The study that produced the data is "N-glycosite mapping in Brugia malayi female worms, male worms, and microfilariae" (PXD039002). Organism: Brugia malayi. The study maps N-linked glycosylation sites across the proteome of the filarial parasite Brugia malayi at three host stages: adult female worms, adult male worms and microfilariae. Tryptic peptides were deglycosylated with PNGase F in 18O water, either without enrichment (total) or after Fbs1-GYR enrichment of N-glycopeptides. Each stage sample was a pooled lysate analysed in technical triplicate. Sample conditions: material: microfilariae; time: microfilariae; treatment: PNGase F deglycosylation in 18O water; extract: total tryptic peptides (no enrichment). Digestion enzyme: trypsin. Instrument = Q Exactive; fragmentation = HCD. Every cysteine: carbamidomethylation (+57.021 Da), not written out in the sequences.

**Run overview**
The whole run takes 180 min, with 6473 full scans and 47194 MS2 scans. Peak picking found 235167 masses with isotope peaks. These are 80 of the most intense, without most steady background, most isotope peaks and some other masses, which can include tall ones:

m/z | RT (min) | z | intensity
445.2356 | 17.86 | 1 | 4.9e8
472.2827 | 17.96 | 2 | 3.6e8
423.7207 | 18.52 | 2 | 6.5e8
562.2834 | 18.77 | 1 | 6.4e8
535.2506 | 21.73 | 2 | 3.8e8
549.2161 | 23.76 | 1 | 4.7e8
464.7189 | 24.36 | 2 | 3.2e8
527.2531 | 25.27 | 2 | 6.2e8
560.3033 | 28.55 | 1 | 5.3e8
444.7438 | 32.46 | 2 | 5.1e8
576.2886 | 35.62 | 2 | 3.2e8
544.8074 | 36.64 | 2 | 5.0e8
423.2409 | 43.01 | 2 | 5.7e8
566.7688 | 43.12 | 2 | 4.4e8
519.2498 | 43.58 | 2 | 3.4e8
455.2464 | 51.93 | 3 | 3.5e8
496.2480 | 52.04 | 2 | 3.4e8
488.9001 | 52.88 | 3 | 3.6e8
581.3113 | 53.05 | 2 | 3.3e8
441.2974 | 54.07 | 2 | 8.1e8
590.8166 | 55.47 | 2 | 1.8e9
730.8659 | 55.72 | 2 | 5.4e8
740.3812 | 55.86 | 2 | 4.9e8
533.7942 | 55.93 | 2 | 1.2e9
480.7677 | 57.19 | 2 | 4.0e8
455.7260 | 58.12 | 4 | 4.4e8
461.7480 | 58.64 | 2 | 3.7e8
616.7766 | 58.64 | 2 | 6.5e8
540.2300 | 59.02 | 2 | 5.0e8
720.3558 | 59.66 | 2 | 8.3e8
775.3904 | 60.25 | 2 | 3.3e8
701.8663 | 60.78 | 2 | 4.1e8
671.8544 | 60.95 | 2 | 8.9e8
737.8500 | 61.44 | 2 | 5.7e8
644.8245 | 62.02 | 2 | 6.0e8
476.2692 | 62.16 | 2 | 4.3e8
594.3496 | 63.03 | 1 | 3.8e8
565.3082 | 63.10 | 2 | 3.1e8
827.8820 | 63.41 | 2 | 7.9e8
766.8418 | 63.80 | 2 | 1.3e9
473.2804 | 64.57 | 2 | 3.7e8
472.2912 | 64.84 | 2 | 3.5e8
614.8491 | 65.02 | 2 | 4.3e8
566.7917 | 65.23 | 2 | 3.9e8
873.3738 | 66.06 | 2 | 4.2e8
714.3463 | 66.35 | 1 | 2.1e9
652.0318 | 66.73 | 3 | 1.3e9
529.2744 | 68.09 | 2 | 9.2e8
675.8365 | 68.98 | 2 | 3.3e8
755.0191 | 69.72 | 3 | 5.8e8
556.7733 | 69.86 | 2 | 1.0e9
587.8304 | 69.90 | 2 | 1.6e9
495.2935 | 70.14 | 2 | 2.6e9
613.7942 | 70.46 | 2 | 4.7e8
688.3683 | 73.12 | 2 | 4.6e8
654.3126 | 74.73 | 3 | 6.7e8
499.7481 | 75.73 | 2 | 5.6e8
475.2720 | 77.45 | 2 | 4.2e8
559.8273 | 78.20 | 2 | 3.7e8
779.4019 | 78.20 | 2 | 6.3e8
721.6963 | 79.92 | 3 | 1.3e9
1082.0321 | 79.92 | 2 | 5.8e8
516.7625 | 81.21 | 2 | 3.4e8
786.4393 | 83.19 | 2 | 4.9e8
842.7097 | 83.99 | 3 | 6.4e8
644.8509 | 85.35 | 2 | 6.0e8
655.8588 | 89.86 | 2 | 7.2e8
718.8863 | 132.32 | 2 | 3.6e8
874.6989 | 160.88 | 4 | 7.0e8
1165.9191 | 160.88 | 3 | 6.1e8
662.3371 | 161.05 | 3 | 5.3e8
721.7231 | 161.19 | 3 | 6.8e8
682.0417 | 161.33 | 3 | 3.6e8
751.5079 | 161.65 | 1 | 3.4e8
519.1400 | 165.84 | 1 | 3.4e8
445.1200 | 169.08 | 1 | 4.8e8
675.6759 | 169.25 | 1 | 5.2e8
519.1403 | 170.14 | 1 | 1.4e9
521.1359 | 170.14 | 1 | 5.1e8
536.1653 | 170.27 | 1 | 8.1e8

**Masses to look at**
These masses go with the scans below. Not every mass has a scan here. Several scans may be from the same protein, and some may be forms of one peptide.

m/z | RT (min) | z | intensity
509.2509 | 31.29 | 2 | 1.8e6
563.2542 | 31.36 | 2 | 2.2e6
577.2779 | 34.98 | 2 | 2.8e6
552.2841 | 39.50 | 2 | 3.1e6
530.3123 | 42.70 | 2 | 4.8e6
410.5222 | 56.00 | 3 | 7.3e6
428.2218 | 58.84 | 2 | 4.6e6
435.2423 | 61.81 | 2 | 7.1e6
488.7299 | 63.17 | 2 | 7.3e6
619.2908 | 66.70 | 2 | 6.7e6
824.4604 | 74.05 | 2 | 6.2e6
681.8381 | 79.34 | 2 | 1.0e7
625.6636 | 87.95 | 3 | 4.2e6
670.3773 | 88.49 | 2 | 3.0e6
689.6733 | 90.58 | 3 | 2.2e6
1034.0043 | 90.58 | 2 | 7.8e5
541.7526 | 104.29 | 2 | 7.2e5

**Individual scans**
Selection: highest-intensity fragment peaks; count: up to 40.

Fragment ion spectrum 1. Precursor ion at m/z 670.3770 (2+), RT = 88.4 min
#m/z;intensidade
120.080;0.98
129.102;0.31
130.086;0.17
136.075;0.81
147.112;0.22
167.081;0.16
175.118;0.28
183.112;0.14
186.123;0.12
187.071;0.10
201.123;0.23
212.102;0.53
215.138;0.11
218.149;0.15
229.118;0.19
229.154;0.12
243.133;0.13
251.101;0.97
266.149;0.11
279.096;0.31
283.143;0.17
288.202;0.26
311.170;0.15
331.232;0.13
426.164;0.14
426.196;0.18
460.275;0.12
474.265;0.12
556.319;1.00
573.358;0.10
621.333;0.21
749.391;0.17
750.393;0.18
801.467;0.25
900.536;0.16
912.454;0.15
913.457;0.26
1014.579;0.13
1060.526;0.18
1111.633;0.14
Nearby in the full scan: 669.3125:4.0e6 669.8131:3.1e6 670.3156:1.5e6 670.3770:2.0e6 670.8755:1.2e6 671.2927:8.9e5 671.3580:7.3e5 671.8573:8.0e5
Assigned peaks:
147.112: y1
218.149: y2
331.232: y3
460.275: y4
573.358: y5
801.467: y7
900.536: y8
1014.579: y9
1111.633: y10
556.319: y10++
229.118: b2
129.102: y1-H2O
130.086: y1-NH3
201.123: a2
311.170: internal PNV
426.196: internal DPNV
Putative peptide: LDPNVDLIELAK
Probability: 99%
Source protein: Vesicle-fusing ATPase (Bma-nsf-1, A0A0K0IYW6)
Another precursor seems to contribute: DYFYQFGEIR/2 at m/z 669.31, with y1 175.118, b2 279.096, y2 288.202, b3 426.164, y4 474.265, y5 621.333, y6 749.391, y7 912.454

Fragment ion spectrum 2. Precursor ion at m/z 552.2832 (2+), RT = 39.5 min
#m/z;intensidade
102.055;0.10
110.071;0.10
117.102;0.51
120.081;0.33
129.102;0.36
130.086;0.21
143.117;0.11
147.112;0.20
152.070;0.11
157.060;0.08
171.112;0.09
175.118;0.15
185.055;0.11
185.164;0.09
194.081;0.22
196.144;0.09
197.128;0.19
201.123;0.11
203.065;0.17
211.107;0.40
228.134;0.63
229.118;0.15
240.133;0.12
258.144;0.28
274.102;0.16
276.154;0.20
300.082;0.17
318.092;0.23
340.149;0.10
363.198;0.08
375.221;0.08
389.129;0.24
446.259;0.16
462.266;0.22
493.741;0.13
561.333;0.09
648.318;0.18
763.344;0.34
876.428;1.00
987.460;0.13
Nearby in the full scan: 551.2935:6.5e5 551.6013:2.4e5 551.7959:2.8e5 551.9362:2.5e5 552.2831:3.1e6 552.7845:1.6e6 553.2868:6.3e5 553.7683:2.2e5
Assigned peaks:
147.112: y1
276.154: y2
375.221: y3
446.259: y4
648.318: y6
763.344: y7
876.428: y8
228.134: b2
129.102: y1-H2O
130.086: y1-NH3
258.144: y2-H2O
987.460: y9-NH3
493.741: y9-H2O++
211.107: b2-NH3
143.117: internal AV-CO
171.112: internal AV
185.055: internal DS-H2O
201.123: internal LD-CO
203.065: internal DS
229.118: internal LD
274.102: internal SDA
300.082: internal DSD-H2O
318.092: internal DSD
389.129: internal DSDA
102.055: imm E
Putative peptide: VQLDSDAVEK
Probability: 99%
Source protein: Vesicle-fusing ATPase (Bma-nsf-1, A0A0K0IYW6)

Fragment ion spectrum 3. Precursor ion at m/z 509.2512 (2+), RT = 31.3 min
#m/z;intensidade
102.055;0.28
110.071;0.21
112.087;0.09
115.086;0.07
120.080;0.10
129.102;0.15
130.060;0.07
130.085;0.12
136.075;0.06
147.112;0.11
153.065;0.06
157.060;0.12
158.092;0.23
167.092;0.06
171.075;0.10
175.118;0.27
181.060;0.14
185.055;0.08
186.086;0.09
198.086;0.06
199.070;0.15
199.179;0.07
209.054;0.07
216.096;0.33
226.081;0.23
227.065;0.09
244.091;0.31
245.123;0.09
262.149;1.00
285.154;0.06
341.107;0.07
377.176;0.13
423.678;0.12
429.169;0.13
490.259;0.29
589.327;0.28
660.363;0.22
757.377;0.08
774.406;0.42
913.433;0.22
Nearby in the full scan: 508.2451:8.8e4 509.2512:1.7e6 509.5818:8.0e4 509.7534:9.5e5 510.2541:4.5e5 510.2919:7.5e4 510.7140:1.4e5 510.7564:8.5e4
Assigned peaks:
175.118: y1
262.149: y2
377.176: y3
490.259: y4
589.327: y5
660.363: y6
774.406: y7
244.091: b2
429.169: b4
158.092: y1-NH3
245.123: y2-NH3
757.377: y7-NH3
226.081: b2-H2O
227.065: b2-NH3
341.107: b3-NH3
216.096: a2
186.086: internal NA
285.154: internal NAV
102.055: imm E
112.087: imm R-NH3
Putative peptide: NENAVLDSR
Probability: 99%
Source protein: Beta'-coat protein (Bma-copb-2, A0A0H5SR49)

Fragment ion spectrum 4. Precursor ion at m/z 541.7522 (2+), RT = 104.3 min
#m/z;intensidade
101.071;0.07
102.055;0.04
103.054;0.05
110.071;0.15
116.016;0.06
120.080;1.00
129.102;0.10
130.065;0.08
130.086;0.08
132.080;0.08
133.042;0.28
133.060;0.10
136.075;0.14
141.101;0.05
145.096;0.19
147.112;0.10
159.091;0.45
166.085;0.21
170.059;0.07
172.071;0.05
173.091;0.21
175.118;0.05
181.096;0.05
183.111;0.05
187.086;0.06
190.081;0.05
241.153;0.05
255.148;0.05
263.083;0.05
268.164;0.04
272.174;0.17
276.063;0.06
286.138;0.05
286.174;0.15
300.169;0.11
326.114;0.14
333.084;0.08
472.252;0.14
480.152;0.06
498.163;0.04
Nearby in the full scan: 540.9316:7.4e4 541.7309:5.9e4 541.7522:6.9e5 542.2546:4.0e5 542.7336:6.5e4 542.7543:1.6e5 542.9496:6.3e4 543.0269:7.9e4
Assigned peaks:
166.085: y1
326.114: y2
498.163: y4
173.091: b2
286.174: b3
472.252: b4
480.152: y4-H2O
268.164: b3-H2O
145.096: a2
272.174: internal IW-CO
276.063: internal DC
286.138: internal IGD
300.169: internal IW
333.084: internal GDC
120.080: imm F
133.042: imm C(cam)
159.091: imm W
Putative peptide: TAIWIGDCF
Probability: 99%
Source protein: Beta'-coat protein (Bma-copb-2, A0A0H5SR49)

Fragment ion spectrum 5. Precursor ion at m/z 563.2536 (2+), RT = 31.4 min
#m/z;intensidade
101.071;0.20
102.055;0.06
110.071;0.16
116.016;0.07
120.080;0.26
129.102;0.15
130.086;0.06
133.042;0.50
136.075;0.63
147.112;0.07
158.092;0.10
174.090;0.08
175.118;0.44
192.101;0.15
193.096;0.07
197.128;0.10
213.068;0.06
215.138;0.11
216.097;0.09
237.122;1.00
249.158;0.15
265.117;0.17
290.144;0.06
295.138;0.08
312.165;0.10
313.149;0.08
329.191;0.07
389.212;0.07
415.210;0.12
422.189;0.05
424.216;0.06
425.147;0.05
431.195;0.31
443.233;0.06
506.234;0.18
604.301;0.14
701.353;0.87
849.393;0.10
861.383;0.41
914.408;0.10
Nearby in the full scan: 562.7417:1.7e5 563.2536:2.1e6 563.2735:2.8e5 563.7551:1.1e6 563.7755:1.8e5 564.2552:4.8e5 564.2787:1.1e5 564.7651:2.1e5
Assigned peaks:
175.118: y1
290.144: y2
389.212: y3
604.301: y5
701.353: y6
861.383: y7
431.195: y7++
265.117: b2
425.147: b3
158.092: y1-NH3
422.189: y7-H2O++
237.122: a2
216.097: internal SQ
295.138: internal PSQ-H2O
313.149: internal PSQ
101.071: imm Q
133.042: imm C(cam)
136.075: imm Y
Putative peptide: TYCPSQVDR
Probability: 99%
Source protein: Beta'-coat protein (Bma-copb-2, A0A0H5SR49)

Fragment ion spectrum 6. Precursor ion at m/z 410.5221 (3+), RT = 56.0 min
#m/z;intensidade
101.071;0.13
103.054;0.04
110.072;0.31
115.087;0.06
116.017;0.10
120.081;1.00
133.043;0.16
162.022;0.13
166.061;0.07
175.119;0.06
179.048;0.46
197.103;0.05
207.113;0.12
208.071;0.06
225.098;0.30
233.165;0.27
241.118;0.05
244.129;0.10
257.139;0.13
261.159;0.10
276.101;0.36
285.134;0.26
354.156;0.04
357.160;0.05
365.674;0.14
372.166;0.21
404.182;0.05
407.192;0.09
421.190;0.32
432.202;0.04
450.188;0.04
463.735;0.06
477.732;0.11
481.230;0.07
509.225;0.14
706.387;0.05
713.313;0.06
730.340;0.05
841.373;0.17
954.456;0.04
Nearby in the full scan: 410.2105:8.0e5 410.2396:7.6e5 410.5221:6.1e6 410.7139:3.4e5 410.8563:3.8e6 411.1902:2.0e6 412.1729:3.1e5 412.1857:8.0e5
Assigned peaks: none
Putative peptide: unknown

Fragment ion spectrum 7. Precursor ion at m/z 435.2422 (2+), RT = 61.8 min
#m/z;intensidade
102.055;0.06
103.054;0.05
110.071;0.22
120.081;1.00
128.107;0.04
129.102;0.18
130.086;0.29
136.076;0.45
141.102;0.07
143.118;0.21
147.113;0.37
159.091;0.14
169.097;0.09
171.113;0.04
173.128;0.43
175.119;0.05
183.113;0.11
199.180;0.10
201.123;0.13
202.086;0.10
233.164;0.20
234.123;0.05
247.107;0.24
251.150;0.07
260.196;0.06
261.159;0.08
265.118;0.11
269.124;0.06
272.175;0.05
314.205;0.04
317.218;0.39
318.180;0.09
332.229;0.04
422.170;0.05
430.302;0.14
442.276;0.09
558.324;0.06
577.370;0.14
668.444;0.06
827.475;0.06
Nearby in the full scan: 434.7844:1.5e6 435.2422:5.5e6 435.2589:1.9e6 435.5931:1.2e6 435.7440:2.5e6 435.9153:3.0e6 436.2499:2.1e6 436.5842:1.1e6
Assigned peaks:
147.113: y1
260.196: y2
317.218: y3
430.302: y4
577.370: y5
129.102: y1-H2O
130.086: y1-NH3
422.170: b3-H2O
102.055: a1
265.118: a2
143.118: internal IG-CO
171.113: internal IG
233.164: internal FI-CO
261.159: internal FI
318.180: internal FIG
120.081: imm F
136.076: imm Y
Putative peptide: EYFIGIK
Probability: 99%
Source protein: Vesicle-fusing ATPase (Bma-nsf-1, A0A0K0IYW6)

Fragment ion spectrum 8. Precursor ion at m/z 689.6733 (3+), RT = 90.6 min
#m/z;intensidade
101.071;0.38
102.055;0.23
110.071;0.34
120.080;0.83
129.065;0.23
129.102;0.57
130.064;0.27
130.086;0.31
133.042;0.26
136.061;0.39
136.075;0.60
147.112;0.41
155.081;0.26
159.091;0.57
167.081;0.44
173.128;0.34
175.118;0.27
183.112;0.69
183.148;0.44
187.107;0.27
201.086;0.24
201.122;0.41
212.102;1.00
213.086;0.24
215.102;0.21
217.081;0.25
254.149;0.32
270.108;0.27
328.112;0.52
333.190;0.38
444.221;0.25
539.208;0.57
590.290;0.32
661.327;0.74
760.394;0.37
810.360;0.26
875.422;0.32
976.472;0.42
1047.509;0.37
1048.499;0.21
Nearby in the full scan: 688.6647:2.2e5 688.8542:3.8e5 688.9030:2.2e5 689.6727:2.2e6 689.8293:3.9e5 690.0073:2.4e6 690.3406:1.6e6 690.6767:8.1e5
Assigned peaks:
147.112: y1
333.190: y2
590.290: y4
661.327: y5
760.394: y6
875.422: y7
976.472: y8
1047.509: y9
201.122: b2
810.360: b8
129.102: y1-H2O
130.086: y1-NH3
444.221: y3-NH3
183.112: b2-H2O
254.149: b3-H2O
173.128: a2
187.107: internal DV-CO
201.086: internal AE
212.102: internal PN
213.086: internal PD
215.102: internal DV
217.081: internal TD
328.112: internal PDD
539.208: internal PNPDD
101.071: imm Q
102.055: imm E
159.091: imm W
Putative peptide: LSAPNPDDPLATDVAEQWK
Probability: 99%
Source protein: BMA-UBC-13 (bma-ubc-13.2, A0A0K0JYC0)

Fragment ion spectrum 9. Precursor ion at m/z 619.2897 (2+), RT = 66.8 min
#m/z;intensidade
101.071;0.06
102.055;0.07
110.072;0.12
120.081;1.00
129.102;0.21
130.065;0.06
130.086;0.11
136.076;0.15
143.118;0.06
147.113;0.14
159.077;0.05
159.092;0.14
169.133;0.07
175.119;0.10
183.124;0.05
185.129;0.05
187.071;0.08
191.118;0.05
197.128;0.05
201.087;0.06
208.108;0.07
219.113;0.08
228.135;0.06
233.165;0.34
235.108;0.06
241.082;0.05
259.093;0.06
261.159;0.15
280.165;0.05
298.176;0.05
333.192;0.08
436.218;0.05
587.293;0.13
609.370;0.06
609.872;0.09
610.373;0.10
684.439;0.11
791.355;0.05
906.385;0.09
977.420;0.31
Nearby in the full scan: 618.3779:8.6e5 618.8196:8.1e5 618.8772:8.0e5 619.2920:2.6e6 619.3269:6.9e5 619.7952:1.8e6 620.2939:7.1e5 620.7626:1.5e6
Assigned peaks:
147.113: y1
333.192: y2
791.355: y6
906.385: y7
977.420: y8
261.159: b2
129.102: y1-H2O
130.086: y1-NH3
233.165: a2
159.077: internal AD-CO
187.071: internal AD
191.118: internal FA-CO
201.087: internal AE
219.113: internal FA
241.082: internal EE-H2O
259.093: internal EE
102.055: imm E
120.081: imm F
159.092: imm W
Putative peptide: LFADAEEEWK
Probability: 99%
Source protein: Vesicle-fusing ATPase (Bma-nsf-1, A0A0K0IYW6)

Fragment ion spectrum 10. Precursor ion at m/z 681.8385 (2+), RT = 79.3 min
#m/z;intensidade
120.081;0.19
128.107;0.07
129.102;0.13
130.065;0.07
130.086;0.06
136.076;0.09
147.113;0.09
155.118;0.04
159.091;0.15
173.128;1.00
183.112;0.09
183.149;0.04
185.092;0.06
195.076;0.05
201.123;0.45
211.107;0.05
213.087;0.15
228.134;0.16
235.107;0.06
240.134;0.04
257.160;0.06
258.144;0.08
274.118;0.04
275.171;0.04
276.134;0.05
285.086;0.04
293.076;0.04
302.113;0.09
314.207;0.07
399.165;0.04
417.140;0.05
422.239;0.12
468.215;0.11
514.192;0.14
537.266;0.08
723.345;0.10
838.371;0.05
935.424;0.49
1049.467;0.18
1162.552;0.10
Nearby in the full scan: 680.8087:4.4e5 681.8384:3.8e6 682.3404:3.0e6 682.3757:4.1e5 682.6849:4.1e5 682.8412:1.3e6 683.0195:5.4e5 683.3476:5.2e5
Assigned peaks:
147.113: y1
275.171: y2
422.239: y3
537.266: y4
723.345: y5
838.371: y6
935.424: y7
468.215: y7++
1049.467: y8
1162.552: y9
201.123: b2
314.207: b3
129.102: y1-H2O
130.086: y1-NH3
257.160: y2-H2O
258.144: y2-NH3
183.112: b2-H2O
173.128: a2
185.092: internal PD-CO
213.087: internal PD
228.134: internal IN
274.118: internal DW-CO
276.134: internal FQ
302.113: internal DW
399.165: internal PDW
417.140: internal DWD
514.192: internal PDWD
120.081: imm F
159.091: imm W
Putative peptide: SIINPDWDFQK
Probability: 99%
Source protein: Vesicle-fusing ATPase (Bma-nsf-1, A0A0K0IYW6)

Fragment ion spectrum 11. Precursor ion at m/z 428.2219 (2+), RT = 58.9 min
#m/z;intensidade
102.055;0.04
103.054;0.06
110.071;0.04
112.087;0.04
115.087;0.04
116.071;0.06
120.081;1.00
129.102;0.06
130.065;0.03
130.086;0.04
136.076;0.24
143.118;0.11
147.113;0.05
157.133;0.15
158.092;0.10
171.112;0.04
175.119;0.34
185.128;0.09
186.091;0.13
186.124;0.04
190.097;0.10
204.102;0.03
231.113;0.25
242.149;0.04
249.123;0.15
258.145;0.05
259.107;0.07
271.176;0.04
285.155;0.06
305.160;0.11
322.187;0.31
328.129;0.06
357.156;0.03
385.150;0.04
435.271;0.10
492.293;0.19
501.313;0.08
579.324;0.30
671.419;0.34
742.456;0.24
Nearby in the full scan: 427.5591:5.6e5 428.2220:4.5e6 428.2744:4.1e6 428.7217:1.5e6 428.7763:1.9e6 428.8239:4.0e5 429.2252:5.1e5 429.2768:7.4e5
Assigned peaks:
175.119: y1
322.187: y2
435.271: y3
492.293: y4
579.324: y5
158.092: y1-NH3
305.160: y2-NH3
259.107: b2-H2O
102.055: a1
249.123: a2
143.118: internal GI-CO
171.112: internal GI
258.145: internal SGI
112.087: imm R-NH3
120.081: imm F
Putative peptide: EFSGIFR
Probability: 98%
Source protein: Vesicle-fusing ATPase (Bma-nsf-1, A0A0K0IYW6)

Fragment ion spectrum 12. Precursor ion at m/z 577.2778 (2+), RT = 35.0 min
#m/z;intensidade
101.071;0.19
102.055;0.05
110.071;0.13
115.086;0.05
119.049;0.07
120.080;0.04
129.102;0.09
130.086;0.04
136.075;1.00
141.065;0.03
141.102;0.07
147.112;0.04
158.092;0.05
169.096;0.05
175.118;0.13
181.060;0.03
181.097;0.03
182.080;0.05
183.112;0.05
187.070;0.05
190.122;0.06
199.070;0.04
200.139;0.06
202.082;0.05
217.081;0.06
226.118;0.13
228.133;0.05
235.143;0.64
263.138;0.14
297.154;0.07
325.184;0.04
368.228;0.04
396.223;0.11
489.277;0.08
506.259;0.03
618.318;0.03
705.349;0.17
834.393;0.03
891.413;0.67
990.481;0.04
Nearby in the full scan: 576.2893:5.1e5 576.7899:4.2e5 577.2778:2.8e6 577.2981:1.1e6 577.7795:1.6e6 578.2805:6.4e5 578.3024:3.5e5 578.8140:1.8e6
Assigned peaks:
175.118: y1
489.277: y4
618.318: y5
705.349: y6
834.393: y7
891.413: y8
990.481: y9
263.138: b2
158.092: y1-NH3
235.143: a2
187.070: internal GE
199.070: internal ES-H2O
200.139: internal NI-CO
202.082: internal SN
217.081: internal ES
228.133: internal NI
102.055: imm E
136.075: imm Y
Putative peptide: YVGESESNIR
Probability: 99%
Source protein: Vesicle-fusing ATPase (Bma-nsf-1, A0A0K0IYW6)

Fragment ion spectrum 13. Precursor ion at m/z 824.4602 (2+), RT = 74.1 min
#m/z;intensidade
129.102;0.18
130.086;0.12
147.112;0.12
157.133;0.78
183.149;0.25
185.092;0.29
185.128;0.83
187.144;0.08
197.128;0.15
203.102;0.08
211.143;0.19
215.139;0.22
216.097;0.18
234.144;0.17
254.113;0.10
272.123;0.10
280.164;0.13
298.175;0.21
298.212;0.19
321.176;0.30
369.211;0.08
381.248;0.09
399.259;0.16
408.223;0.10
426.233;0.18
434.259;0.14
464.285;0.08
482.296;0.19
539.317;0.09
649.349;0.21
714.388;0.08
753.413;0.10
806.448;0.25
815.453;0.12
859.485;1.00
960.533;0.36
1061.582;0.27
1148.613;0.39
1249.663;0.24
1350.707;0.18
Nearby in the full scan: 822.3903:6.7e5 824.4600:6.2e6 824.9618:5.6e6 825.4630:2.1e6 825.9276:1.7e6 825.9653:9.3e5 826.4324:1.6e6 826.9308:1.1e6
Assigned peaks:
147.112: y1
234.144: y2
321.176: y3
434.259: y4
649.349: y6
859.485: y8
960.533: y9
1061.582: y10
1148.613: y11
1249.663: y12
1350.707: y13
185.128: b2
298.212: b3
399.259: b4
129.102: y1-H2O
130.086: y1-NH3
381.248: b4-H2O
482.296: b5-H2O
157.133: a2
815.453: p-H2O++
183.149: internal PL-CO
185.092: internal TT-H2O
187.144: internal LT-CO
197.128: internal LT-H2O
203.102: internal TT
211.143: internal PL
215.139: internal LT
216.097: internal SQ
280.164: internal PLS-H2O
298.175: internal PLS
426.233: internal PLSQ
539.317: internal PLSQI
Putative peptide: ALLTTSTTPLSQISSK
Probability: 99%
Source protein: Beta'-coat protein (Bma-copb-2, A0A0H5SR49)

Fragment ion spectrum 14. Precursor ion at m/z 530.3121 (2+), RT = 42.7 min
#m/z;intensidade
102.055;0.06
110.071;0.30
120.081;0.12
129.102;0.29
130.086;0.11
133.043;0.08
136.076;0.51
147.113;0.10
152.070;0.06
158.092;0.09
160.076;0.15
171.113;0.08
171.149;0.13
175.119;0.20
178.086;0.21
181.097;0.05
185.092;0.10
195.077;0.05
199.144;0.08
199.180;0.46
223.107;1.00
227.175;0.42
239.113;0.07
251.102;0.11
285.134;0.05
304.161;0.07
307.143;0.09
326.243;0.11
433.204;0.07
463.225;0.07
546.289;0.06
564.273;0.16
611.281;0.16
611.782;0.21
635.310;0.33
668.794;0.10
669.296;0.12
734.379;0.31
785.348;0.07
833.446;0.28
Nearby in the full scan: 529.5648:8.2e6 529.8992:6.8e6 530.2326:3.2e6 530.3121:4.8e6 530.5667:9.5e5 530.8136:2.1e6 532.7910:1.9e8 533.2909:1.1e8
Assigned peaks:
175.119: y1
463.225: y4
564.273: y5
635.310: y6
734.379: y7
833.446: y8
227.175: b2
326.243: b3
158.092: y1-NH3
199.180: a2
Putative peptide: LLVVATSSNR
Probability: 99%
Source protein: Vesicle-fusing ATPase (Bma-nsf-1, A0A0K0IYW6)

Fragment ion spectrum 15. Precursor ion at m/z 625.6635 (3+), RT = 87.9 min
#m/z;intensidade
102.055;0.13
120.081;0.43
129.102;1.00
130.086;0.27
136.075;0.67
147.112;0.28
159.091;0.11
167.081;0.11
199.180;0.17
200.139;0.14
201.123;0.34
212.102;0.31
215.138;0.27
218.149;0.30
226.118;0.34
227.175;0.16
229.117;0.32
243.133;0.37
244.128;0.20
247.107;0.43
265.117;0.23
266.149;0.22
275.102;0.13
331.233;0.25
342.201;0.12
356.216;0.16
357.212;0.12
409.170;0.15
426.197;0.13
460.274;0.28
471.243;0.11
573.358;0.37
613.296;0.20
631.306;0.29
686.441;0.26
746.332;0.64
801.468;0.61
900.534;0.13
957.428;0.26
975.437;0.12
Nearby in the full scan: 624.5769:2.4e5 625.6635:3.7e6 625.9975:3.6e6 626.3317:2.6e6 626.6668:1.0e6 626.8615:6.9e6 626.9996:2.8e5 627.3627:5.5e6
Relative to scan 1, this peptide measures about 535.23 Da heavier. The peaks in common include that scan's y1, y2, y3, y4, y5, y7 and y8.
Assigned peaks:
147.112: y1
218.149: y2
331.233: y3
460.274: y4
573.358: y5
686.441: y6
801.468: y7
900.534: y8
975.437: b8
129.102: y1-H2O
130.086: y1-NH3
200.139: y2-H2O
201.123: y2-NH3
275.102: b2-H2O
631.306: b5-H2O
746.332: b6-H2O
957.428: b8-H2O
102.055: a1
265.117: a2
199.180: internal LI-CO
212.102: internal PN
215.138: internal IE-CO
227.175: internal LI
229.117: internal LD
243.133: internal IE
244.128: internal DK
342.201: internal DLI
356.216: internal LIE
357.212: internal DKL
426.197: internal DPNV
471.243: internal DLIE
136.075: imm Y
Putative peptide: EYDKLDPNVDLIELAK
Probability: 99%
Source protein: Vesicle-fusing ATPase (Bma-nsf-1, A0A0K0IYW6)

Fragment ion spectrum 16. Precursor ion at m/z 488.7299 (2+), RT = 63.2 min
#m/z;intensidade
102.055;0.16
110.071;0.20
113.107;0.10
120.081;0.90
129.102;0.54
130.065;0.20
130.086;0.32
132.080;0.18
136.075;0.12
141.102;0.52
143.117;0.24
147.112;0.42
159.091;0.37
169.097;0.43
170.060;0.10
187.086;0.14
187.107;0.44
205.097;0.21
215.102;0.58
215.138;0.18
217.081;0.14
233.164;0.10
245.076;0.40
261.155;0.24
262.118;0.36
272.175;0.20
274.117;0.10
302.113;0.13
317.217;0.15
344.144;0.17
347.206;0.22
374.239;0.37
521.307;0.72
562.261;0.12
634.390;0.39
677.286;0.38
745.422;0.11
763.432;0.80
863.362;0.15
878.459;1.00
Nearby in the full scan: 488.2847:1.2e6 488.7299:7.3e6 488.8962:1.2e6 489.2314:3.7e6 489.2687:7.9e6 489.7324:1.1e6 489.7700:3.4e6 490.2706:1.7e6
Assigned peaks:
147.112: y1
261.155: y2
562.261: y4
677.286: y5
863.362: y6
129.102: y1-H2O
130.086: y1-NH3
272.175: a2
159.091: imm W
Putative peptide: LWDWDNK
Probability: 99%
Source protein: Beta'-coat protein (Bma-copb-2, A0A0H5SR49)
Another precursor seems to contribute: VDEIFGGIK/2 at m/z 489.27, with b2 215.102, y3 317.217, b3 344.144, y4 374.239, y5 521.307, y6 634.390, y7 763.432, y8 878.459

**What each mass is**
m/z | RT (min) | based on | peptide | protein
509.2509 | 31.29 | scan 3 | NENAVLDSR | Bma-copb-2
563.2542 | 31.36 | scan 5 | TYCPSQVDR | Bma-copb-2
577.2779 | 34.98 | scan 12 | YVGESESNIR | Bma-nsf-1
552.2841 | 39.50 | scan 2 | VQLDSDAVEK | Bma-nsf-1
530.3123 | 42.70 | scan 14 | LLVVATSSNR | Bma-nsf-1
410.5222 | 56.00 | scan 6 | no label | -
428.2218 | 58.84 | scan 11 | EFSGIFR | Bma-nsf-1
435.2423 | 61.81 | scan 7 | EYFIGIK | Bma-nsf-1
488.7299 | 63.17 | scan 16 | LWDWDNK | Bma-copb-2
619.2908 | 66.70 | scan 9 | LFADAEEEWK | Bma-nsf-1
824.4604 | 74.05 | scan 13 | ALLTTSTTPLSQISSK | Bma-copb-2
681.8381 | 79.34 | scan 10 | SIINPDWDFQK | Bma-nsf-1
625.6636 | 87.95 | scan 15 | EYDKLDPNVDLIELAK | Bma-nsf-1
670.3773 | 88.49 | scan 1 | LDPNVDLIELAK | Bma-nsf-1
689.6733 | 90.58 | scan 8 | LSAPNPDDPLATDVAEQWK | bma-ubc-13.2
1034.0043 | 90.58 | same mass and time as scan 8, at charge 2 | LSAPNPDDPLATDVAEQWK | bma-ubc-13.2
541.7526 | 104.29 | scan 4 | TAIWIGDCF | Bma-copb-2

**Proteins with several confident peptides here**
- Scans 1, 2, 7, 9, 10, 11, 12, 14 and 15: 9 peptides of Vesicle-fusing ATPase (Bma-nsf-1, A0A0K0IYW6). These scans cover residues 214-224, 233-239, 301-310, 312-321, 423-438, 470-479, 647-656 and 711-717 of its 750 residues.
- Scans 3, 4, 5, 13 and 16: 5 peptides of Beta'-coat protein (Bma-copb-2, A0A0H5SR49). These scans cover residues 125-131, 525-533, 759-767, 862-870 and 897-912 of its 1058 residues.